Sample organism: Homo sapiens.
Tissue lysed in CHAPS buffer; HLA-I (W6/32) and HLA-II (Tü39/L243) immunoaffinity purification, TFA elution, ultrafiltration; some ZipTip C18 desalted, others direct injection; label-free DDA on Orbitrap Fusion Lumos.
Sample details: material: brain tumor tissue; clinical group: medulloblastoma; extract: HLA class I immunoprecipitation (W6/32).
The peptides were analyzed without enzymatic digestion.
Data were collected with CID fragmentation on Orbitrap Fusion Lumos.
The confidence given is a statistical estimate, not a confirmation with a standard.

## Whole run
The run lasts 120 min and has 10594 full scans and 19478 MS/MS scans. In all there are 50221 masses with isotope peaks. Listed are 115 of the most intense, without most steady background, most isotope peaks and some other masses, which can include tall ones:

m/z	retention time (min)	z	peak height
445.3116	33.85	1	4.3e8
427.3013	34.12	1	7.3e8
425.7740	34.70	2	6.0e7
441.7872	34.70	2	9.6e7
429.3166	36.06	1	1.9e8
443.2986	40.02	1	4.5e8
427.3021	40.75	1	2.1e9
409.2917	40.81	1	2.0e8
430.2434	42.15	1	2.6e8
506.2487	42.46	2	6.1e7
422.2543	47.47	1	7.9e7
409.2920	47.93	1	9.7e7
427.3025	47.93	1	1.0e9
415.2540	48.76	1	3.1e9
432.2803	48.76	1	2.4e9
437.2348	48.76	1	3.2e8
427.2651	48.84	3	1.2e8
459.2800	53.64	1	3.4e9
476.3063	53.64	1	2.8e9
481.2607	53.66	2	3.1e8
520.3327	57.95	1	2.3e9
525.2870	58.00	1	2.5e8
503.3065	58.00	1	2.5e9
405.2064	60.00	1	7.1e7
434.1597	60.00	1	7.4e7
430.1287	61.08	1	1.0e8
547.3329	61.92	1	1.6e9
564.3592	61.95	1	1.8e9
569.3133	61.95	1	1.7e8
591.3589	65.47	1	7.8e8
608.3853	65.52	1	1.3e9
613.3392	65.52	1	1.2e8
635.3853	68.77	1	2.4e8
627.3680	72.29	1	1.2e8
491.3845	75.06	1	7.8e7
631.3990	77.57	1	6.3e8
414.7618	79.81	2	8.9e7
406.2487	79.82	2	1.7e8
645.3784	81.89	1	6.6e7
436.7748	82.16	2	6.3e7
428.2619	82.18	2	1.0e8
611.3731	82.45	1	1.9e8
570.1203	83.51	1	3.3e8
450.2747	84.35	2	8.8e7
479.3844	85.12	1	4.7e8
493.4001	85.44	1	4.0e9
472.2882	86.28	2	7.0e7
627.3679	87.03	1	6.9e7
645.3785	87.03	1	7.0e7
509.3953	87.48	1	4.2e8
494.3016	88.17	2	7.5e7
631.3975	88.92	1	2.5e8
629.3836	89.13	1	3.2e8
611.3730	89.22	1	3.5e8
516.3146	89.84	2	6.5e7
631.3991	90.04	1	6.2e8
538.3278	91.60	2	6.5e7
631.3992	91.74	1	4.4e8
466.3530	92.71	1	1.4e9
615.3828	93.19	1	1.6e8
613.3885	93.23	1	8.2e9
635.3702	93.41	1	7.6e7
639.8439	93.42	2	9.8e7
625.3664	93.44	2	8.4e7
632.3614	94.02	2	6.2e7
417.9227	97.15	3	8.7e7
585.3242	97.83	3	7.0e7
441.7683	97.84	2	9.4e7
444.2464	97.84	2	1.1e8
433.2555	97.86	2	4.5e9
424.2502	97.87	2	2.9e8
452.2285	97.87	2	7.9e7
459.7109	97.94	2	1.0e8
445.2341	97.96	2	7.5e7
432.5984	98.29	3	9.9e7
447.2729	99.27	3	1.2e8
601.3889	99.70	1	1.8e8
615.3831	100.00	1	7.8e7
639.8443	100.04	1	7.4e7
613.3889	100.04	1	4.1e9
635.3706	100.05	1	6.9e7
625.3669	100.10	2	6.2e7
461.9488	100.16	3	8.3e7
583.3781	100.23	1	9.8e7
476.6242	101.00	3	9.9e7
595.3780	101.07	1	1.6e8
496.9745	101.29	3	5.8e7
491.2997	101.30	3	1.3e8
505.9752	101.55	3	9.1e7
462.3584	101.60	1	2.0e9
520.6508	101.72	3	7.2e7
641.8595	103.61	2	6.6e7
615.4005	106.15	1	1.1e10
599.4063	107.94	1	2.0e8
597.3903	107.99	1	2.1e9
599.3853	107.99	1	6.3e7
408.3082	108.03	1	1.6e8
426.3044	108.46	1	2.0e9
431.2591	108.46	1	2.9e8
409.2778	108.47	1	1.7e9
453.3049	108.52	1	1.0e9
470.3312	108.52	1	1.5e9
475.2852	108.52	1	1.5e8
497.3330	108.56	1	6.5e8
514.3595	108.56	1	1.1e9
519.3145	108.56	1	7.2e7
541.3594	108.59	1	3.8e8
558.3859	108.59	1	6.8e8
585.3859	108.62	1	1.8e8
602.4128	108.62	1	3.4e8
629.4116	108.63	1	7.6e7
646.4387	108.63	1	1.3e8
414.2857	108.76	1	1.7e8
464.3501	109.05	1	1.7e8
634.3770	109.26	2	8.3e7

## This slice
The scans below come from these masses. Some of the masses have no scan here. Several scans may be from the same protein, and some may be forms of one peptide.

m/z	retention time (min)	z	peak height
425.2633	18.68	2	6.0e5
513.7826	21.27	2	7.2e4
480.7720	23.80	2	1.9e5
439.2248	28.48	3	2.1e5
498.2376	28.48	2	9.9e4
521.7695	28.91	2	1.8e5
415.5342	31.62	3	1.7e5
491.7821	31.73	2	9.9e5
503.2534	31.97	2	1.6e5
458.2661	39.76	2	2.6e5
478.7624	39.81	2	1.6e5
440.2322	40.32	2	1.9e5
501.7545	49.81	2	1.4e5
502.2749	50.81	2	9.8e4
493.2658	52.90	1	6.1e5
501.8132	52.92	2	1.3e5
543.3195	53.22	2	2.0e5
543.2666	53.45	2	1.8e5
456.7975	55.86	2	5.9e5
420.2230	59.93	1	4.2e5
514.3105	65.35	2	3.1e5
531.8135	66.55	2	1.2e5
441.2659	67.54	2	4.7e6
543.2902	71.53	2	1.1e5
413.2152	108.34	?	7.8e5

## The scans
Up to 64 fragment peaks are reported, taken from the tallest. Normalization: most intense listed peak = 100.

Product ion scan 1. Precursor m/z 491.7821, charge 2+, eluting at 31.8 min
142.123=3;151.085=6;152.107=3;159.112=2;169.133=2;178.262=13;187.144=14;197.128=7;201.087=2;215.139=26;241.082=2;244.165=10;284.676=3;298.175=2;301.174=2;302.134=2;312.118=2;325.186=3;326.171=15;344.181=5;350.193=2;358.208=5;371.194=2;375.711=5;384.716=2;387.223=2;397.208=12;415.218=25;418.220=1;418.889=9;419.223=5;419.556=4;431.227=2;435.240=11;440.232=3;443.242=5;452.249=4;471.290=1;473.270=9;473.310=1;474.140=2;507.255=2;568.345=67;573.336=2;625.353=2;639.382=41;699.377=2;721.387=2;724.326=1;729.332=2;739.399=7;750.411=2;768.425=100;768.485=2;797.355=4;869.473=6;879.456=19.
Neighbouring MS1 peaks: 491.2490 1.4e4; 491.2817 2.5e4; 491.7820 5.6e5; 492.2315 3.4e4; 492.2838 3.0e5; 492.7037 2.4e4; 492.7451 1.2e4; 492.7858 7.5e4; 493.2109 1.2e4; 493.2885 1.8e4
Peak identities: 187.14: a2, 197.13: b2-H2O, 201.09: int(EA), 215.14: b2, 244.17: y2, 284.68: y5++, 302.13: int(TEA), 325.19: int(PLN), 326.17: b3-H2O, 344.18: b3, 358.21: y3, 375.71: y7-H2O++, 384.72: y7++, 387.22: a4, 397.21: b4-H2O, 415.22: b4, 435.24: y8++, 471.29: y4, 568.35: y5, 625.35: b6, 639.38: y6, 721.39: b7-H2O, 739.40: b7, 750.41: y7-H2O, 768.43: y7, 869.47: y8
Putative IDs:
#1 LTEAPLNPK [99%]
From: Actin, cytoplasmic 1 (ACTB, P60709) (or a close relative)

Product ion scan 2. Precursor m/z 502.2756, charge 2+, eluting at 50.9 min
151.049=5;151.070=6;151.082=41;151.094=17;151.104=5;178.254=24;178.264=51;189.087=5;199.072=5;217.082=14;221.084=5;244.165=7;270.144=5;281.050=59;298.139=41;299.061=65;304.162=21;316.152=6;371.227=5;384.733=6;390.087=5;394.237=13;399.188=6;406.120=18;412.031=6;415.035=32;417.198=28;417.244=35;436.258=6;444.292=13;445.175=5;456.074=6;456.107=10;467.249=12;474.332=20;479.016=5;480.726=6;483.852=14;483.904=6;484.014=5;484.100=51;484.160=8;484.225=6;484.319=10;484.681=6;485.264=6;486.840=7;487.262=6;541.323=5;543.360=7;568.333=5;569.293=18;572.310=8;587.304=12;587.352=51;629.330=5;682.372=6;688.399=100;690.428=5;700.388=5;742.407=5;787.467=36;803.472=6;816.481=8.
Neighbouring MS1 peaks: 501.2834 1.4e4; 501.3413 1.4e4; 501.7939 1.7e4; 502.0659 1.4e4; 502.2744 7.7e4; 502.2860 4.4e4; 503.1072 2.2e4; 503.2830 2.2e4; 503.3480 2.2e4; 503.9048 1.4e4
Peak identities: 189.09: a2, 199.07: b2-H2O, 217.08: b2, 298.14: b3-H2O, 304.16: y2, 316.15: b3, 371.23: int(VTGL), 394.24: y7++, 399.19: b4-H2O, 417.20: b4, 417.24: y3, 569.29: b6-H2O, 587.30: b6, 587.35: y5, 682.37: b7-H2O, 688.40: y6, 700.39: b7, 787.47: y7
Putative IDs:
#1 DTVTGLLER [99%]
From: Nucleolar protein 11 (NOL11, Q9H8H0)

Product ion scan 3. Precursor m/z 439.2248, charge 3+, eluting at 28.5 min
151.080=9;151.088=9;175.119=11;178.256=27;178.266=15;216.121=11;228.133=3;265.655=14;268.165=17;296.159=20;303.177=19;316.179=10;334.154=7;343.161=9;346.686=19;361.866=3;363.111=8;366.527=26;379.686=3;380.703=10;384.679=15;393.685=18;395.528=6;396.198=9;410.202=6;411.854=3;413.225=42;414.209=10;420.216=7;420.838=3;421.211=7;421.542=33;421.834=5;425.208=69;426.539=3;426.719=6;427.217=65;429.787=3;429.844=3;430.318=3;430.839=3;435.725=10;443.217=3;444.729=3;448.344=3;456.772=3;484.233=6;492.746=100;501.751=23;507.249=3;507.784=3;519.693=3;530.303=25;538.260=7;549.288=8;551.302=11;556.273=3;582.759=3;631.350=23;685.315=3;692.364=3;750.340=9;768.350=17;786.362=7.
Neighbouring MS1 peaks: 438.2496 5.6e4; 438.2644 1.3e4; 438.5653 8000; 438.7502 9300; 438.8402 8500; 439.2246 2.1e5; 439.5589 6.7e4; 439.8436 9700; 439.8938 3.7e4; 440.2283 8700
Peak identities: 175.12: y1, 216.12: y3++, 265.66: y4++, 296.16: b3-H2O, 303.18: y2, 316.18: y5++, 380.70: y6++, 410.20: b4-H2O, 413.23: y3-H2O, 414.21: y3-NH3, 435.73: y7-H2O++, 444.73: y7++, 492.75: y8-H2O++, 501.75: y8++, 530.30: y4, 538.26: b5-H2O, 549.29: y9-H2O++, 556.27: b5, 631.35: y5, 685.32: b6, 768.35: b7-H2O, 786.36: b7
Putative IDs:
#1 EAINQETVQQR [99%]
From: Microtubule-associated protein 2 (MAP2, P11137)

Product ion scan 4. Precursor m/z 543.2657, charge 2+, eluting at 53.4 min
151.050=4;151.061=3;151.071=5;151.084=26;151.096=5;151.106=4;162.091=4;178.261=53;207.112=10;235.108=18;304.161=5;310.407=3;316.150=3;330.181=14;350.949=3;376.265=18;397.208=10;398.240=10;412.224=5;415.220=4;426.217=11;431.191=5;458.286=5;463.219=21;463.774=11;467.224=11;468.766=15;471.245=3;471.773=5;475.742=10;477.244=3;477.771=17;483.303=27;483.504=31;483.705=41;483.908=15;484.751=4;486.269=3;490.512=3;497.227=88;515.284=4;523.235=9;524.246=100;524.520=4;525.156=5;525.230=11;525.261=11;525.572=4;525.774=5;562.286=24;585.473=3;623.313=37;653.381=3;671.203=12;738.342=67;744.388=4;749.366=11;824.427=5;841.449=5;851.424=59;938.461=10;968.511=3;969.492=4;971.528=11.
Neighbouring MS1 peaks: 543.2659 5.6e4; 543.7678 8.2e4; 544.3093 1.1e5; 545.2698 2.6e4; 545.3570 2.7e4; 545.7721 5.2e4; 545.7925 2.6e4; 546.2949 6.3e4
Peak identities: 207.11: a2, 235.11: b2, 304.16: y2, 316.15: int(SID), 330.18: b3-H2O, 415.22: int(SIDV), 426.22: y7++, 463.22: b4, 467.22: y3, 524.25: y4, 562.29: b5, 623.31: y5, 738.34: y6, 851.42: y7, 938.46: y8
Putative IDs:
#1 FSIDVGYER [99%]
From: Actin-related protein 3 (ACTR3, P61158)

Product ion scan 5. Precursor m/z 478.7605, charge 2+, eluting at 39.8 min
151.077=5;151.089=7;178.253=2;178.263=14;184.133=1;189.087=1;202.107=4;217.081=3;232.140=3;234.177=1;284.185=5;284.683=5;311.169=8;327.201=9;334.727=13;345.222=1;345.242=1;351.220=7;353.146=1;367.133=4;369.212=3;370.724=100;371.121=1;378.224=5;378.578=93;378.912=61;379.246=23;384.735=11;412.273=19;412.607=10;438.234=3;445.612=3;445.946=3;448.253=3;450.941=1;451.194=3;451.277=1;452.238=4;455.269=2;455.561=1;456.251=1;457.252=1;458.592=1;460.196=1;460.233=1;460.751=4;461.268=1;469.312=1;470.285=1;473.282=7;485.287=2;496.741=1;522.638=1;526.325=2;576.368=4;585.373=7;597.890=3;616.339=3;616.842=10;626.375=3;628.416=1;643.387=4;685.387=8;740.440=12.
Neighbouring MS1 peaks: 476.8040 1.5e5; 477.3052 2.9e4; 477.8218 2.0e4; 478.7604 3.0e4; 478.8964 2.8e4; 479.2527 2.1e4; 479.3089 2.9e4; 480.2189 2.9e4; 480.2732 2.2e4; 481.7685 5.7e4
Peak identities: 189.09: a2, 217.08: b2, 232.14: y2, 345.22: y3, 353.15: b4-H2O, 369.21: int(TPGI), 370.72: y7++, 455.27: y4-H2O, 456.25: y4-NH3, 473.28: y4, 643.39: y6, 740.44: y7
Putative IDs:
#1 DTPGIQIGR [99%]
From: Medium-chain specific acyl-CoA dehydrogenase, mitochondrial (ACADM, P11310)

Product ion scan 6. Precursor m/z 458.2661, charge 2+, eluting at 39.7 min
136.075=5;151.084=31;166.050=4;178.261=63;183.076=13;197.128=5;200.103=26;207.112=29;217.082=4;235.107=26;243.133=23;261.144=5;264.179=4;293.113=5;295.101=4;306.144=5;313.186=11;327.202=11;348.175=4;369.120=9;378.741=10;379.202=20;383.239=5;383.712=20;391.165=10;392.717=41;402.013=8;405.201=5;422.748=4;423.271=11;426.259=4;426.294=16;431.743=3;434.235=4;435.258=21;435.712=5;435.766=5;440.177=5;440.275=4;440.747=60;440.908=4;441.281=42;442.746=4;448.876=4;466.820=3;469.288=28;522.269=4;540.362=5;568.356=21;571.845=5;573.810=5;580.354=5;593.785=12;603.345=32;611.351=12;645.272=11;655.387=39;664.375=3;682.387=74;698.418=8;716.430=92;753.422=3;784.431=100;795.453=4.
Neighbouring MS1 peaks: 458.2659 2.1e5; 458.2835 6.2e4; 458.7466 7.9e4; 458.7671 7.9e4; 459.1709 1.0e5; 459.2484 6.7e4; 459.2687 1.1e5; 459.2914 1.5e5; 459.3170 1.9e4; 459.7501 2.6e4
Peak identities: 183.08: b2-NH3, 200.10: b2, 217.08: int(SE), 243.13: y2-H2O, 261.14: y2, 313.19: b3, 348.18: y3, 383.71: b7-H2O++, 392.72: b7++, 422.75: y7++, 469.29: b4, 540.36: a5, 568.36: b5, 603.35: y5, 655.39: b6, 698.42: y6-H2O, 716.43: y6, 784.43: b7
Putative IDs:
#1 AQLRVSEI [99%]
From: Rho GTPase-activating protein 4 (ARHGAP4, P98171)

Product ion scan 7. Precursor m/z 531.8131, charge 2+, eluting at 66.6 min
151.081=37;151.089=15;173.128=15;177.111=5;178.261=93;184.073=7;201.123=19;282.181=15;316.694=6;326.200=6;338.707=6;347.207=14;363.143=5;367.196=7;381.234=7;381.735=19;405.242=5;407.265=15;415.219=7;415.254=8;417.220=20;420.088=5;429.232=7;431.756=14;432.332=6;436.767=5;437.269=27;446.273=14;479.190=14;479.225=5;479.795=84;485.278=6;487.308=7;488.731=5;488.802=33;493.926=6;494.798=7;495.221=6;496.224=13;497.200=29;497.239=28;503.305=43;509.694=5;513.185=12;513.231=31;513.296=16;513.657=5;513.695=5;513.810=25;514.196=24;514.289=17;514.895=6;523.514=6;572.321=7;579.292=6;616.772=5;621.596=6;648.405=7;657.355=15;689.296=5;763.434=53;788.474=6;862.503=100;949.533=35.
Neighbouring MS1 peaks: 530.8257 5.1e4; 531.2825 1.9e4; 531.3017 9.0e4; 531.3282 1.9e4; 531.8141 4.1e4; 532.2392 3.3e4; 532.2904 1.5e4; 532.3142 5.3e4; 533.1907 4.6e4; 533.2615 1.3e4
Peak identities: 173.13: a2, 201.12: b2, 282.18: b3-H2O, 407.27: y3, 415.22: b4, 431.76: y8++, 446.27: int(AVKF), 648.41: y6, 763.43: y7, 862.50: y8, 949.53: y9
Putative IDs:
#1 ISVDAAVKFI [99%]
From: Cilia- and flagella-associated protein 54 (CFAP54, Q96N23)

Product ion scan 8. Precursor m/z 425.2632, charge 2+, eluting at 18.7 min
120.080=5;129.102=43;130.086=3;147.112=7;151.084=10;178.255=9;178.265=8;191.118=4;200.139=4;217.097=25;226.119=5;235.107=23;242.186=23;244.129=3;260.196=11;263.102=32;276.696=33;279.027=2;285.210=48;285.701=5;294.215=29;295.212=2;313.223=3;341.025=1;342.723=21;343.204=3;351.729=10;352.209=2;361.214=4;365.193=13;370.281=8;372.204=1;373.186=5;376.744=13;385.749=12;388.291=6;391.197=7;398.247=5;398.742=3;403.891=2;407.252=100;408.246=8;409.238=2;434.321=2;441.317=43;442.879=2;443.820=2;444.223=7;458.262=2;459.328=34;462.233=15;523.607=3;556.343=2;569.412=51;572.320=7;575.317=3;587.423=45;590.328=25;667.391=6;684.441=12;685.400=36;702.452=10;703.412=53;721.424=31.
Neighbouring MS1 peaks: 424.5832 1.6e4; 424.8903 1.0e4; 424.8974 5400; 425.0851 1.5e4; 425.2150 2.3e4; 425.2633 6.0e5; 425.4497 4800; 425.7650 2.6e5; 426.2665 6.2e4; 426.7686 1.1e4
Peak identities: 120.08: F immonium, 129.10: y1-H2O, 130.09: y1-NH3, 147.11: y1, 200.14: int(KA), 235.11: a2, 242.19: y2-H2O, 244.13: int(DK), 260.20: y2, 263.10: b2, 285.70: y5-NH3++, 294.22: y5++, 313.22: int(AKL), 342.72: y6-H2O++, 343.20: b6-H2O++, 351.73: y6++, 352.21: b6++, 370.28: y3-H2O, 373.19: b3-H2O, 388.29: y3, 391.20: b3, 441.32: y4-H2O, 444.22: b4-H2O, 459.33: y4, 462.23: b4, 572.32: b5-H2O, 587.42: y5, 590.33: b5, 684.44: y6-H2O, 685.40: b6-H2O, 702.45: y6, 703.41: b6
Putative IDs:
#1 FDKAKLK [90%]

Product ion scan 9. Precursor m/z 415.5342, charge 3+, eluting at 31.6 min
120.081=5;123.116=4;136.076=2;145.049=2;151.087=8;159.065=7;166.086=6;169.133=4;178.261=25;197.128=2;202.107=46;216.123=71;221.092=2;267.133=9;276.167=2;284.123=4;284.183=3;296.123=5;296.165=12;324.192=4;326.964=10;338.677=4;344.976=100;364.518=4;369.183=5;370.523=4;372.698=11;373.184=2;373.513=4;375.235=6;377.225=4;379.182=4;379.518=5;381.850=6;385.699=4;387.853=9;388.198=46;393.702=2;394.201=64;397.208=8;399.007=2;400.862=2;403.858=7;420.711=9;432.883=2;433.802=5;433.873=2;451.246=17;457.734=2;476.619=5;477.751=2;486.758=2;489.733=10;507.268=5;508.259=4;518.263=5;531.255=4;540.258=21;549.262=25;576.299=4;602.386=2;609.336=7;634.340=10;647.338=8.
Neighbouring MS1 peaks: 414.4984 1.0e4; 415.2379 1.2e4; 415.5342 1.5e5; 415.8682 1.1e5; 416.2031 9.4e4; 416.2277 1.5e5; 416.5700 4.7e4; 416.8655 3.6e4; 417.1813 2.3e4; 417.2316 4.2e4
Peak identities: -
Putative IDs: no confident match

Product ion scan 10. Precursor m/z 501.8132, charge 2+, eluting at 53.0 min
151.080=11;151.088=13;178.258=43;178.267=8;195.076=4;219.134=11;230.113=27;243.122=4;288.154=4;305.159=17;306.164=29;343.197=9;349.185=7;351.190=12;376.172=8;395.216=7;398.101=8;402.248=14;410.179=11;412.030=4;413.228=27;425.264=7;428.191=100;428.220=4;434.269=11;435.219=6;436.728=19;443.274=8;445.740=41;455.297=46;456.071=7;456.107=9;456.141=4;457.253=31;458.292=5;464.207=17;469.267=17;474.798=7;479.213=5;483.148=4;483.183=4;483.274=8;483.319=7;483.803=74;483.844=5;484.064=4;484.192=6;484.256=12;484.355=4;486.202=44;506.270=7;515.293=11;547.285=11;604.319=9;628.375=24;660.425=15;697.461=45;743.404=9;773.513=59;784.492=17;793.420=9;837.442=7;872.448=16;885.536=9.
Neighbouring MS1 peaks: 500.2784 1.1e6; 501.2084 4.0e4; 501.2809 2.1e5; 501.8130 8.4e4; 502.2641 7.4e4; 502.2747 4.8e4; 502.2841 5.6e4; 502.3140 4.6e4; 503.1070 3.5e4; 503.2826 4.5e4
Peak identities: 219.13: y2, 230.11: b2, 288.15: y3-H2O, 306.16: y3, 343.20: b3, 434.27: b8-H2O++, 443.27: b8++, 660.43: y6, 697.46: b6, 773.51: y7, 784.49: b7, 885.54: b8
Putative IDs:
#1 TQLKILSTV [99%]
From: Vinculin (VCL, P18206)

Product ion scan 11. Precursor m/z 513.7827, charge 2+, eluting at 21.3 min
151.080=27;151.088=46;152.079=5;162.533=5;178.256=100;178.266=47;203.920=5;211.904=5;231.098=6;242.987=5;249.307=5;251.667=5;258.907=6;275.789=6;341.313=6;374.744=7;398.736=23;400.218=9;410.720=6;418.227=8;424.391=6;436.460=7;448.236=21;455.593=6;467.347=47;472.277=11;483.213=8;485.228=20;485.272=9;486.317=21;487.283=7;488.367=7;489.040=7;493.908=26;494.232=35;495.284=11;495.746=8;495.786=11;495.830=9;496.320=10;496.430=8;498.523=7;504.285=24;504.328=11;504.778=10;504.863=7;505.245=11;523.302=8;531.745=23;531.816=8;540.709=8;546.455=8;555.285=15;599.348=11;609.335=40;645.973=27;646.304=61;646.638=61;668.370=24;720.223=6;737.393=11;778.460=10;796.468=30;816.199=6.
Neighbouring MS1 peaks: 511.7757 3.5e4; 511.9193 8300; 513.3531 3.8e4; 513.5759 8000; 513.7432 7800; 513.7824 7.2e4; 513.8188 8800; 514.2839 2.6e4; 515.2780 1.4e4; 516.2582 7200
Peak identities: 231.10: b2, 398.74: y7++, 400.22: y4-H2O, 410.72: b7-H2O++, 418.23: y4, 448.24: b8++, 472.28: b4, 504.78: precursor-H2O++, 555.29: y5, 609.34: b5, 668.37: y6, 737.39: b6, 778.46: y7-H2O, 796.47: y7
Putative IDs:
#1 TEKIHQTGL [99%]
From: Regulator of nonsense transcripts 1 (UPF1, Q92900)

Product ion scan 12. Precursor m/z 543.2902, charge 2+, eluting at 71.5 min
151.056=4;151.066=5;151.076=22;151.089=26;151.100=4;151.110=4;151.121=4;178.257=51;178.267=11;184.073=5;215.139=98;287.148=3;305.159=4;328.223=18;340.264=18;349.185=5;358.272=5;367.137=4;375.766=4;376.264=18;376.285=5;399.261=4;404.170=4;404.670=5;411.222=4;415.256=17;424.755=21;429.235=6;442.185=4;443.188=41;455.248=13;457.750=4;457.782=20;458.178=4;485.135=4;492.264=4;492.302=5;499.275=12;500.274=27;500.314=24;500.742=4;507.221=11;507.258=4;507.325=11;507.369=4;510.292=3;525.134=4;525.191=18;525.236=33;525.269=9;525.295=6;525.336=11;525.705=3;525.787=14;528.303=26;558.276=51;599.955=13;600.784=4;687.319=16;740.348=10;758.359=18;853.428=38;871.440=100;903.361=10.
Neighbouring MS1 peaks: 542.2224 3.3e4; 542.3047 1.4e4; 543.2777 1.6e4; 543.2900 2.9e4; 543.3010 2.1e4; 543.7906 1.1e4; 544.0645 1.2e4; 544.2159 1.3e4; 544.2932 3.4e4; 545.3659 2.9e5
Peak identities: 215.14: y2, 328.22: y3, 399.26: y4, 411.22: b4-H2O, 429.24: b4, 510.29: y5-H2O, 528.30: y5, 558.28: b5, 687.32: b6, 740.35: b7-H2O, 758.36: b7, 853.43: b8-H2O, 871.44: b8
Putative IDs:
#1 SVELEEALPV [99%]
From: Histone H1.10 (H1-10, Q92522)

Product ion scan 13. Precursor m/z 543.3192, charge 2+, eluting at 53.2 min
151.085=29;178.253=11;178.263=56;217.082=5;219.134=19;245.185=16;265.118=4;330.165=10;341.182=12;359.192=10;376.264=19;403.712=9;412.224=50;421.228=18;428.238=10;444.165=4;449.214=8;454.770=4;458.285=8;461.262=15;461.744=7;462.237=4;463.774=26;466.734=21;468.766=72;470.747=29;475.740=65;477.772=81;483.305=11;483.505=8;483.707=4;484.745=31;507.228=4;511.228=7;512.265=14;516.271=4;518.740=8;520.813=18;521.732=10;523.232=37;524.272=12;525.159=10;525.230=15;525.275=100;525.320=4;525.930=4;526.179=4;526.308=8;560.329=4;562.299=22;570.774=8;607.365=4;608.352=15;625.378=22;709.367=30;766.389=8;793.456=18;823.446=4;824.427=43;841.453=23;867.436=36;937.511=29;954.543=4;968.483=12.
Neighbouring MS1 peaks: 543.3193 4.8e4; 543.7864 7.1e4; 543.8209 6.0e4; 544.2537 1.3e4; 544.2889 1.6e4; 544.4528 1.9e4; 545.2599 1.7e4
Peak identities: 245.19: y2, 330.17: int(SEL), 412.22: b7-H2O++, 421.23: b7++, 461.26: y4, 468.77: b8-H2O++, 477.77: b8++, 526.31: b4, 560.33: y5, 607.37: b5-H2O, 608.35: b5-NH3, 625.38: b5, 823.45: b7-H2O, 824.43: b7-NH3, 841.45: b7, 937.51: b8-NH3, 954.54: b8
Putative IDs:
#1 QQRLVSELI [95%]
From: Rho guanine nucleotide exchange factor 40 (ARHGEF40, Q8TER5)
Looks chimeric with: YERLFGTTV, 2+, precursor 543.28. Ions: 219.13: y2, 449.21: b3, 524.27: y5, 562.30: b4, 709.37: b5, 766.39: b6, 793.46: y7, 867.44: b7, 968.48: b8

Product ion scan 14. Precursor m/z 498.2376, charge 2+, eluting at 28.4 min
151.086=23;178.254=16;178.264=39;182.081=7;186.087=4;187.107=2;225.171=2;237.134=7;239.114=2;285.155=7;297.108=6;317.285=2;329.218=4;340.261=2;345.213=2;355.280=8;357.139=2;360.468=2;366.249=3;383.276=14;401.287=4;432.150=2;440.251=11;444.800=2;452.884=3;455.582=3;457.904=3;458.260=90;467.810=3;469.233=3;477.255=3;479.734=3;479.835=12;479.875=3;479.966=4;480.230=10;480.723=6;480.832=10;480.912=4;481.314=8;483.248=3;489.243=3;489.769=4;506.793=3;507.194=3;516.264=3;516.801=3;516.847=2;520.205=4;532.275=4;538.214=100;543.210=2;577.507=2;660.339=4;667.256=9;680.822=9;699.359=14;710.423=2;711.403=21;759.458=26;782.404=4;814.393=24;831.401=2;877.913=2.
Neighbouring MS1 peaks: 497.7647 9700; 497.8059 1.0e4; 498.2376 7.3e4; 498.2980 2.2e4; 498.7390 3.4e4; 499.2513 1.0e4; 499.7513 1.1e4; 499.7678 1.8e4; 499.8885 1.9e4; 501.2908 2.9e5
Peak identities: 182.08: y1, 297.11: y2, 329.22: b3, 357.14: int(PGSD), 440.25: b4-H2O, 458.26: b4, 520.21: y5-H2O, 538.21: y5, 667.26: y6, 699.36: b7, 814.39: b8
Putative IDs:
#1 KSIEPGSDY [99%]
From: Microtubule-associated protein 2 (MAP2, P11137)

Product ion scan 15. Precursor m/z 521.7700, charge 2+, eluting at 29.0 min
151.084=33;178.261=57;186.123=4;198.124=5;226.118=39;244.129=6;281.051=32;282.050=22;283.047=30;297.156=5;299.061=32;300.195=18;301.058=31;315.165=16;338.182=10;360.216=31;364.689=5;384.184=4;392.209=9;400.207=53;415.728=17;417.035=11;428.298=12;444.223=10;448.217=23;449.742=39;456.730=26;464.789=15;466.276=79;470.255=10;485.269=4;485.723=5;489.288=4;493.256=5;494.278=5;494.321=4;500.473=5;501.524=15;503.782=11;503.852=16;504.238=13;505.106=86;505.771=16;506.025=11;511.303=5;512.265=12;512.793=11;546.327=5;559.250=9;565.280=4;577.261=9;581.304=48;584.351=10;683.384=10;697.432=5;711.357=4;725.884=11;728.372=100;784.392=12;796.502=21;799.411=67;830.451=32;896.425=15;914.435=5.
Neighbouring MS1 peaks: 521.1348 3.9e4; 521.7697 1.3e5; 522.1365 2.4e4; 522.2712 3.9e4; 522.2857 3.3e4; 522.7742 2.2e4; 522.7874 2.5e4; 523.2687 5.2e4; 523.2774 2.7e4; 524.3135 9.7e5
Peak identities: 226.12: b3-H2O, 244.13: b3, 297.16: b4-H2O, 315.17: b4, 364.69: y5++, 400.21: y6++, 444.22: b5-H2O, 449.74: y7++, 466.28: y3, 493.26: y8++, 559.25: b6-H2O, 577.26: b6, 581.30: y4, 728.37: y5, 799.41: y6, 896.43: b8
Putative IDs:
#1 GSVAFDYRK [99%]
From: Spectrin beta chain, non-erythrocytic 2 (SPTBN2, O15020)

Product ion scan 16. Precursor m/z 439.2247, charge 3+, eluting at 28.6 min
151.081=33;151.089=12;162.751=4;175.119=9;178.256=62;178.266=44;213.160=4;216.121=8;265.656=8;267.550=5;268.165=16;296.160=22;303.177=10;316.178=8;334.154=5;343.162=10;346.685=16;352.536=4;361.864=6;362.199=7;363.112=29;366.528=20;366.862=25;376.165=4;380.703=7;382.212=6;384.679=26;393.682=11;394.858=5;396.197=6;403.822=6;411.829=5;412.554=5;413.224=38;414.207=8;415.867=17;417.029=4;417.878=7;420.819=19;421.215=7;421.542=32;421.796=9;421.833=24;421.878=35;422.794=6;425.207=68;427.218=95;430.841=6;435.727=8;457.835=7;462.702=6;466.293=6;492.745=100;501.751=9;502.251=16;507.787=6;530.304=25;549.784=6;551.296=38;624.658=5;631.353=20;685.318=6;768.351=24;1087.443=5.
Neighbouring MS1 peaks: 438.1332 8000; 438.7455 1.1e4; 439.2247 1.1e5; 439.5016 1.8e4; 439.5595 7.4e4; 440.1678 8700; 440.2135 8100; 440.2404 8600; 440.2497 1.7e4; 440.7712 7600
The same precursor as scan 3 and at about the same time. The peaks in common include that scan's y2, y3++, y4, y4++, y5, y5++, y6++ and y8++.
Peak identities: 175.12: y1, 216.12: y3++, 265.66: y4++, 296.16: b3-H2O, 303.18: y2, 316.18: y5++, 380.70: y6++, 413.22: y3-H2O, 414.21: y3-NH3, 435.73: y7-H2O++, 492.75: y8-H2O++, 501.75: y8++, 530.30: y4, 549.78: y9-NH3++, 631.35: y5, 685.32: b6, 768.35: b7-H2O
Putative IDs:
#1 EAINQETVQQR [99%]
From: Microtubule-associated protein 2 (MAP2, P11137)

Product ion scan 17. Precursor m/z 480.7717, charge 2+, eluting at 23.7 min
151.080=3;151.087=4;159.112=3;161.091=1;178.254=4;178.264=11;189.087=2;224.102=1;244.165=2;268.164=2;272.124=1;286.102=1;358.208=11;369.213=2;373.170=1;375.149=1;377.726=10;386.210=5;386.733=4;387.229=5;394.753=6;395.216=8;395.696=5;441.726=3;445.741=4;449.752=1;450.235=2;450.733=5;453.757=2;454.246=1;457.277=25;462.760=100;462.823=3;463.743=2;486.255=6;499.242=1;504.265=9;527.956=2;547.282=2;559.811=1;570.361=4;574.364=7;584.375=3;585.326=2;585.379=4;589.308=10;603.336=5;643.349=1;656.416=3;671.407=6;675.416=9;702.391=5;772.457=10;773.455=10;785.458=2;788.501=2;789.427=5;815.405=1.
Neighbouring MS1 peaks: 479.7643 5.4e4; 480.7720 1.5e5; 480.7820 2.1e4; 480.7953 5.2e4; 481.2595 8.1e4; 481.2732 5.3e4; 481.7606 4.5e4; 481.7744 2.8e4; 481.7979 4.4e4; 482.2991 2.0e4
Peak identities: 161.09: a2, 189.09: b2, 244.17: y2, 272.12: b3-H2O, 358.21: y3, 373.17: b4-H2O, 377.73: y7-H2O++, 386.73: y7++, 457.28: y4, 486.26: b5-H2O, 504.27: b5, 570.36: y5, 585.33: b6-H2O, 603.34: b6, 671.41: y6, 772.46: y7, 773.46: y7 isotope
Putative IDs:
#1 STTTIVNPK [99%]
From: Kinesin-like protein KIF1A (KIF1A, Q12756)

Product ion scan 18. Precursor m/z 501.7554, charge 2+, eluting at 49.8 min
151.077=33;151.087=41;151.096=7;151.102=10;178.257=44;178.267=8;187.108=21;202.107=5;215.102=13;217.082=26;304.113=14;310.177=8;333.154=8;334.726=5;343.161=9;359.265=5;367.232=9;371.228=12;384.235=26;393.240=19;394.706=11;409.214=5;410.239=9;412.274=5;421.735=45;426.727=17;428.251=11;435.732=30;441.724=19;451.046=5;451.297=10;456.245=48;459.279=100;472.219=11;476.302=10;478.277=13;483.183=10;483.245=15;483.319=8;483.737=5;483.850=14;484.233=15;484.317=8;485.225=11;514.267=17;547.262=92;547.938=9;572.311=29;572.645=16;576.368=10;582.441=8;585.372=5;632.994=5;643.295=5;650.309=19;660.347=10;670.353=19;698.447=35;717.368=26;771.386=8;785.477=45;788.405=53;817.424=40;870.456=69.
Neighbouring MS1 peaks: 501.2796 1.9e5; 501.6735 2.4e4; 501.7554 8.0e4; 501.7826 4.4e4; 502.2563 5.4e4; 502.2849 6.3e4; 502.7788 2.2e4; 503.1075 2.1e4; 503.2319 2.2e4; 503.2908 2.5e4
Peak identities: 187.11: a2, 215.10: b2, 343.16: b4, 394.71: y7++, 428.25: a5, 456.25: b5, 547.26: y4, 660.35: y5, 717.37: y6, 771.39: y7-NH3, 788.41: y7
Putative IDs:
#1 DVAGIGWER [95%]
From: Probable E3 ubiquitin-protein ligase HECTD4 (HECTD4, Q9Y4D8)
Looks chimeric with: SESPIEKVL, 2+, precursor 501.28. Ions: 217.08: b2, 304.11: b3, 359.27: y3, 643.30: b6, 698.45: y6, 785.48: y7, 870.46: b8

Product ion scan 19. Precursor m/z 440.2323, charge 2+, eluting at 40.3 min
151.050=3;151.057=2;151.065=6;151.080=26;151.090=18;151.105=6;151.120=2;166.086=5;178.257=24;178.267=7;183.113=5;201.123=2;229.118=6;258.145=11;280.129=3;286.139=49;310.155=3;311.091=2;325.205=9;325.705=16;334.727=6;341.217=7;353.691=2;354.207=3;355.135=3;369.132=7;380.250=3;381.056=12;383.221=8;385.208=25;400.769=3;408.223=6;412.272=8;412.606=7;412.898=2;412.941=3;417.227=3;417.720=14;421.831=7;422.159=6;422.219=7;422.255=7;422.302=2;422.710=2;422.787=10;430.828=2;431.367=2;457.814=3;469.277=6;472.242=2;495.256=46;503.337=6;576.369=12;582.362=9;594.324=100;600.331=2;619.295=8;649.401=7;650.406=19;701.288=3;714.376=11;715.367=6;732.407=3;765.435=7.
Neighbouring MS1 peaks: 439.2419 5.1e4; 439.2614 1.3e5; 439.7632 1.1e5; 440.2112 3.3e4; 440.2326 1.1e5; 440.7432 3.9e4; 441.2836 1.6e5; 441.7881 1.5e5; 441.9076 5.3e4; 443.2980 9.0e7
Peak identities: 166.09: y1, 258.15: a3, 280.13: y2, 286.14: b3, 354.21: y6++, 385.21: b4, 408.22: y3, 472.24: b5, 495.26: y4, 594.32: y5, 600.33: b6, 714.38: b7
Putative IDs:
#1 DGIVSKNF [99%]
From: Small ribosomal subunit protein eS21 (RPS21, P63220)

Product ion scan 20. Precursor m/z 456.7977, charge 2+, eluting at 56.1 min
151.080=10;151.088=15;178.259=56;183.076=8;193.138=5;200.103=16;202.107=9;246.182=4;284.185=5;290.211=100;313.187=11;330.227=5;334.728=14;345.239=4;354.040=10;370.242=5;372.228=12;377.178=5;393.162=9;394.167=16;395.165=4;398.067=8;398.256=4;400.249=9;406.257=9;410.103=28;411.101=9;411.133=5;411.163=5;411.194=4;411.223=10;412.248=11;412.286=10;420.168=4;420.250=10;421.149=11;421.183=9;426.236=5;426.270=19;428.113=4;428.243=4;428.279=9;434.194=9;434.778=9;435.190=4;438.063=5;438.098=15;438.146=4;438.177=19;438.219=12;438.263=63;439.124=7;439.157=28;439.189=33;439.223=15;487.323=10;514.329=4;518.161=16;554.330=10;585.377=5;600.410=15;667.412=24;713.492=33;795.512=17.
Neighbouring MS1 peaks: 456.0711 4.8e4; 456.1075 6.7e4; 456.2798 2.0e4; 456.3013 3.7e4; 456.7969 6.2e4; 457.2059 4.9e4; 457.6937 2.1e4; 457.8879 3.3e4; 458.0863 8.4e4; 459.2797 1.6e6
Peak identities: 183.08: b2-NH3, 200.10: b2, 246.18: y2, 313.19: b3, 398.26: b7++, 426.27: b4, 487.32: y4, 554.33: b5, 600.41: y5, 667.41: b6, 713.49: y6, 795.51: b7
Putative IDs:
#1 AQLLQLKV [98%]
From: Peptidyl-prolyl cis-trans isomerase FKBP8 (FKBP8, Q14318)

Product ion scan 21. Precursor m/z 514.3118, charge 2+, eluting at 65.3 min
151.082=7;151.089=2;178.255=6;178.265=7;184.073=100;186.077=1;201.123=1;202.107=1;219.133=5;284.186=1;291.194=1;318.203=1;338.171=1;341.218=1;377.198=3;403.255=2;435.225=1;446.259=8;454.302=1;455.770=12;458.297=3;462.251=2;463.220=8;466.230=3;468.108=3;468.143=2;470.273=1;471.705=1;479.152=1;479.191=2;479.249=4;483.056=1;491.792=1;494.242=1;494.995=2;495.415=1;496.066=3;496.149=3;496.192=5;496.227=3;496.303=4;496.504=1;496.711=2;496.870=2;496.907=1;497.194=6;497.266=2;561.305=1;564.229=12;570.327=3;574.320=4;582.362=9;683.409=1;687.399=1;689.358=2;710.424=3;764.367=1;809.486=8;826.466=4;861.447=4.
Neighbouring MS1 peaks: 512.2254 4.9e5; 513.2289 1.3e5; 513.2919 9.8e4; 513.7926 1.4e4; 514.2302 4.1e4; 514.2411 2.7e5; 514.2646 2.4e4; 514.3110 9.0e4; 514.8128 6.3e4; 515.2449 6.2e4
Peak identities: 201.12: y2-H2O, 219.13: y2, 318.20: y3, 341.22: b3, 446.26: y4, 454.30: b4, 574.32: y5, 582.36: b5, 687.40: y6, 710.42: b6, 809.49: b7
Putative IDs:
#1 VQILQQVTV [90%]
From: Endophilin-A1 (SH3GL2, Q99962)

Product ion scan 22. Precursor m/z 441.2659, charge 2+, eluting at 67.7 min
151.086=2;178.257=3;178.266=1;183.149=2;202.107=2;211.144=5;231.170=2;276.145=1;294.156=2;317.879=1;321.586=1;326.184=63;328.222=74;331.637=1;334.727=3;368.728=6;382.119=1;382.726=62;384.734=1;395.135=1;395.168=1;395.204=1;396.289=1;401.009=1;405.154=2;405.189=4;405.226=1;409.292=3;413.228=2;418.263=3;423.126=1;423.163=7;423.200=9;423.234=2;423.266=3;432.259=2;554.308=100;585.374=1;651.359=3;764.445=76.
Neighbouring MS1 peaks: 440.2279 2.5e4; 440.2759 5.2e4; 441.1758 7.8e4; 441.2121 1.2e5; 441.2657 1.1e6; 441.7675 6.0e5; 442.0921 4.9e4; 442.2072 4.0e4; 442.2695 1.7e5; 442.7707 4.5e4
Peak identities: 183.15: int(LP-CO), 211.14: int(LP), 231.17: y2, 276.15: b3-H2O, 294.16: b3, 326.18: b6++, 328.22: y3, 382.73: b7++, 432.26: precursor-H2O++, 554.31: b5, 651.36: b6, 764.45: b7
Putative IDs:
#1 HGVFLPLV [90%]
From: Sushi domain-containing protein 6 (SUSD6, Q92537)

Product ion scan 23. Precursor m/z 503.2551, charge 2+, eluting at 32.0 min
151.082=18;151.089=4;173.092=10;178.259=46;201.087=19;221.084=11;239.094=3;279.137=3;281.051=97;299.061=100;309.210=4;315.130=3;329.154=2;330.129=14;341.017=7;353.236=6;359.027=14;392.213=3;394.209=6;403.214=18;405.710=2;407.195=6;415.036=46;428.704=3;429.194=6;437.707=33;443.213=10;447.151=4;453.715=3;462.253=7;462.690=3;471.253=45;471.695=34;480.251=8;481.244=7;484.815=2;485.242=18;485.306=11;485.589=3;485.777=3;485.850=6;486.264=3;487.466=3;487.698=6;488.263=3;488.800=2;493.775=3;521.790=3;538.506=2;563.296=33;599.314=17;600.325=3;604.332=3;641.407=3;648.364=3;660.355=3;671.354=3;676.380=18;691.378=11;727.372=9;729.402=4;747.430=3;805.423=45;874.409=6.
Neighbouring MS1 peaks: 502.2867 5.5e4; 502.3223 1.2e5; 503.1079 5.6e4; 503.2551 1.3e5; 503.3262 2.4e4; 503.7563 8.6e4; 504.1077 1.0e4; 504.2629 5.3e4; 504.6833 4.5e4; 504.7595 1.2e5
Peak identities: 173.09: a2, 201.09: b2, 279.14: y2, 330.13: b3, 394.21: y6-H2O++, 403.21: y6++, 407.20: y3, 428.70: b7-H2O++, 429.19: b7-NH3++, 437.71: b7++, 443.21: b4, 471.25: precursor-CH4SO++, 563.30: y4, 599.31: b5, 676.38: y5, 727.37: b6, 805.42: y6, 874.41: b7
Putative IDs:
#1 AEEIRQM(ox)L [99%]
From: ATPase WRNIP1 (WRNIP1, Q96S55)

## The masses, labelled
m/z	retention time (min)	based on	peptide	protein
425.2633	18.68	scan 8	FDKAKLK	-
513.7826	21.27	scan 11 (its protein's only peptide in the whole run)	TEKIHQTGL	UPF1 (rests on one peptide)
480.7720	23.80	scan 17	STTTIVNPK	KIF1A
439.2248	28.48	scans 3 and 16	EAINQETVQQR	MAP2
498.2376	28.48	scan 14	KSIEPGSDY	MAP2
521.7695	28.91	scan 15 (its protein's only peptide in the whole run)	GSVAFDYRK	SPTBN2 (rests on one peptide)
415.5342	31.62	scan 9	unassigned	-
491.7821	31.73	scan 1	LTEAPLNPK	ACTB (or a close relative)
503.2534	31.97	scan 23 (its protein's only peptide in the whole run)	AEEIRQM(ox)L	WRNIP1 (rests on one peptide)
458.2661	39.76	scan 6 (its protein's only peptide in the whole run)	AQLRVSEI	ARHGAP4 (rests on one peptide)
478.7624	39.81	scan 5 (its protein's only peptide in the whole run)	DTPGIQIGR	ACADM (rests on one peptide)
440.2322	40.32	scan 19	DGIVSKNF	RPS21
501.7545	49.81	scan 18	DVAGIGWER	HECTD4
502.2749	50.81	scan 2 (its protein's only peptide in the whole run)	DTVTGLLER	NOL11 (rests on one peptide)
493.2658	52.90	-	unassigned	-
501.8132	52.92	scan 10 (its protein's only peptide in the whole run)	TQLKILSTV	VCL (rests on one peptide)
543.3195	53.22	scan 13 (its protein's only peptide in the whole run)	QQRLVSELI	ARHGEF40 (rests on one peptide)
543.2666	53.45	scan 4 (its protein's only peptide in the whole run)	FSIDVGYER	ACTR3 (rests on one peptide)
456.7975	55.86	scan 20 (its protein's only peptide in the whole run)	AQLLQLKV	FKBP8 (rests on one peptide)
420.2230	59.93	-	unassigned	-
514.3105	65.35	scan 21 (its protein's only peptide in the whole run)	VQILQQVTV	SH3GL2 (rests on one peptide)
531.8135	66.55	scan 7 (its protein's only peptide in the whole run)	ISVDAAVKFI	CFAP54 (rests on one peptide)
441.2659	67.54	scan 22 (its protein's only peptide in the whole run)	HGVFLPLV	SUSD6 (rests on one peptide)
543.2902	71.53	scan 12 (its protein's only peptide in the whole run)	SVELEEALPV	H1-10 (rests on one peptide)
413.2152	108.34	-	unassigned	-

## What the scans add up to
- Scans 3, 14 and 16: 2 peptides of Microtubule-associated protein 2 (MAP2, P11137). These scans cover residues 413-423 and 584-592 of its 1827 residues.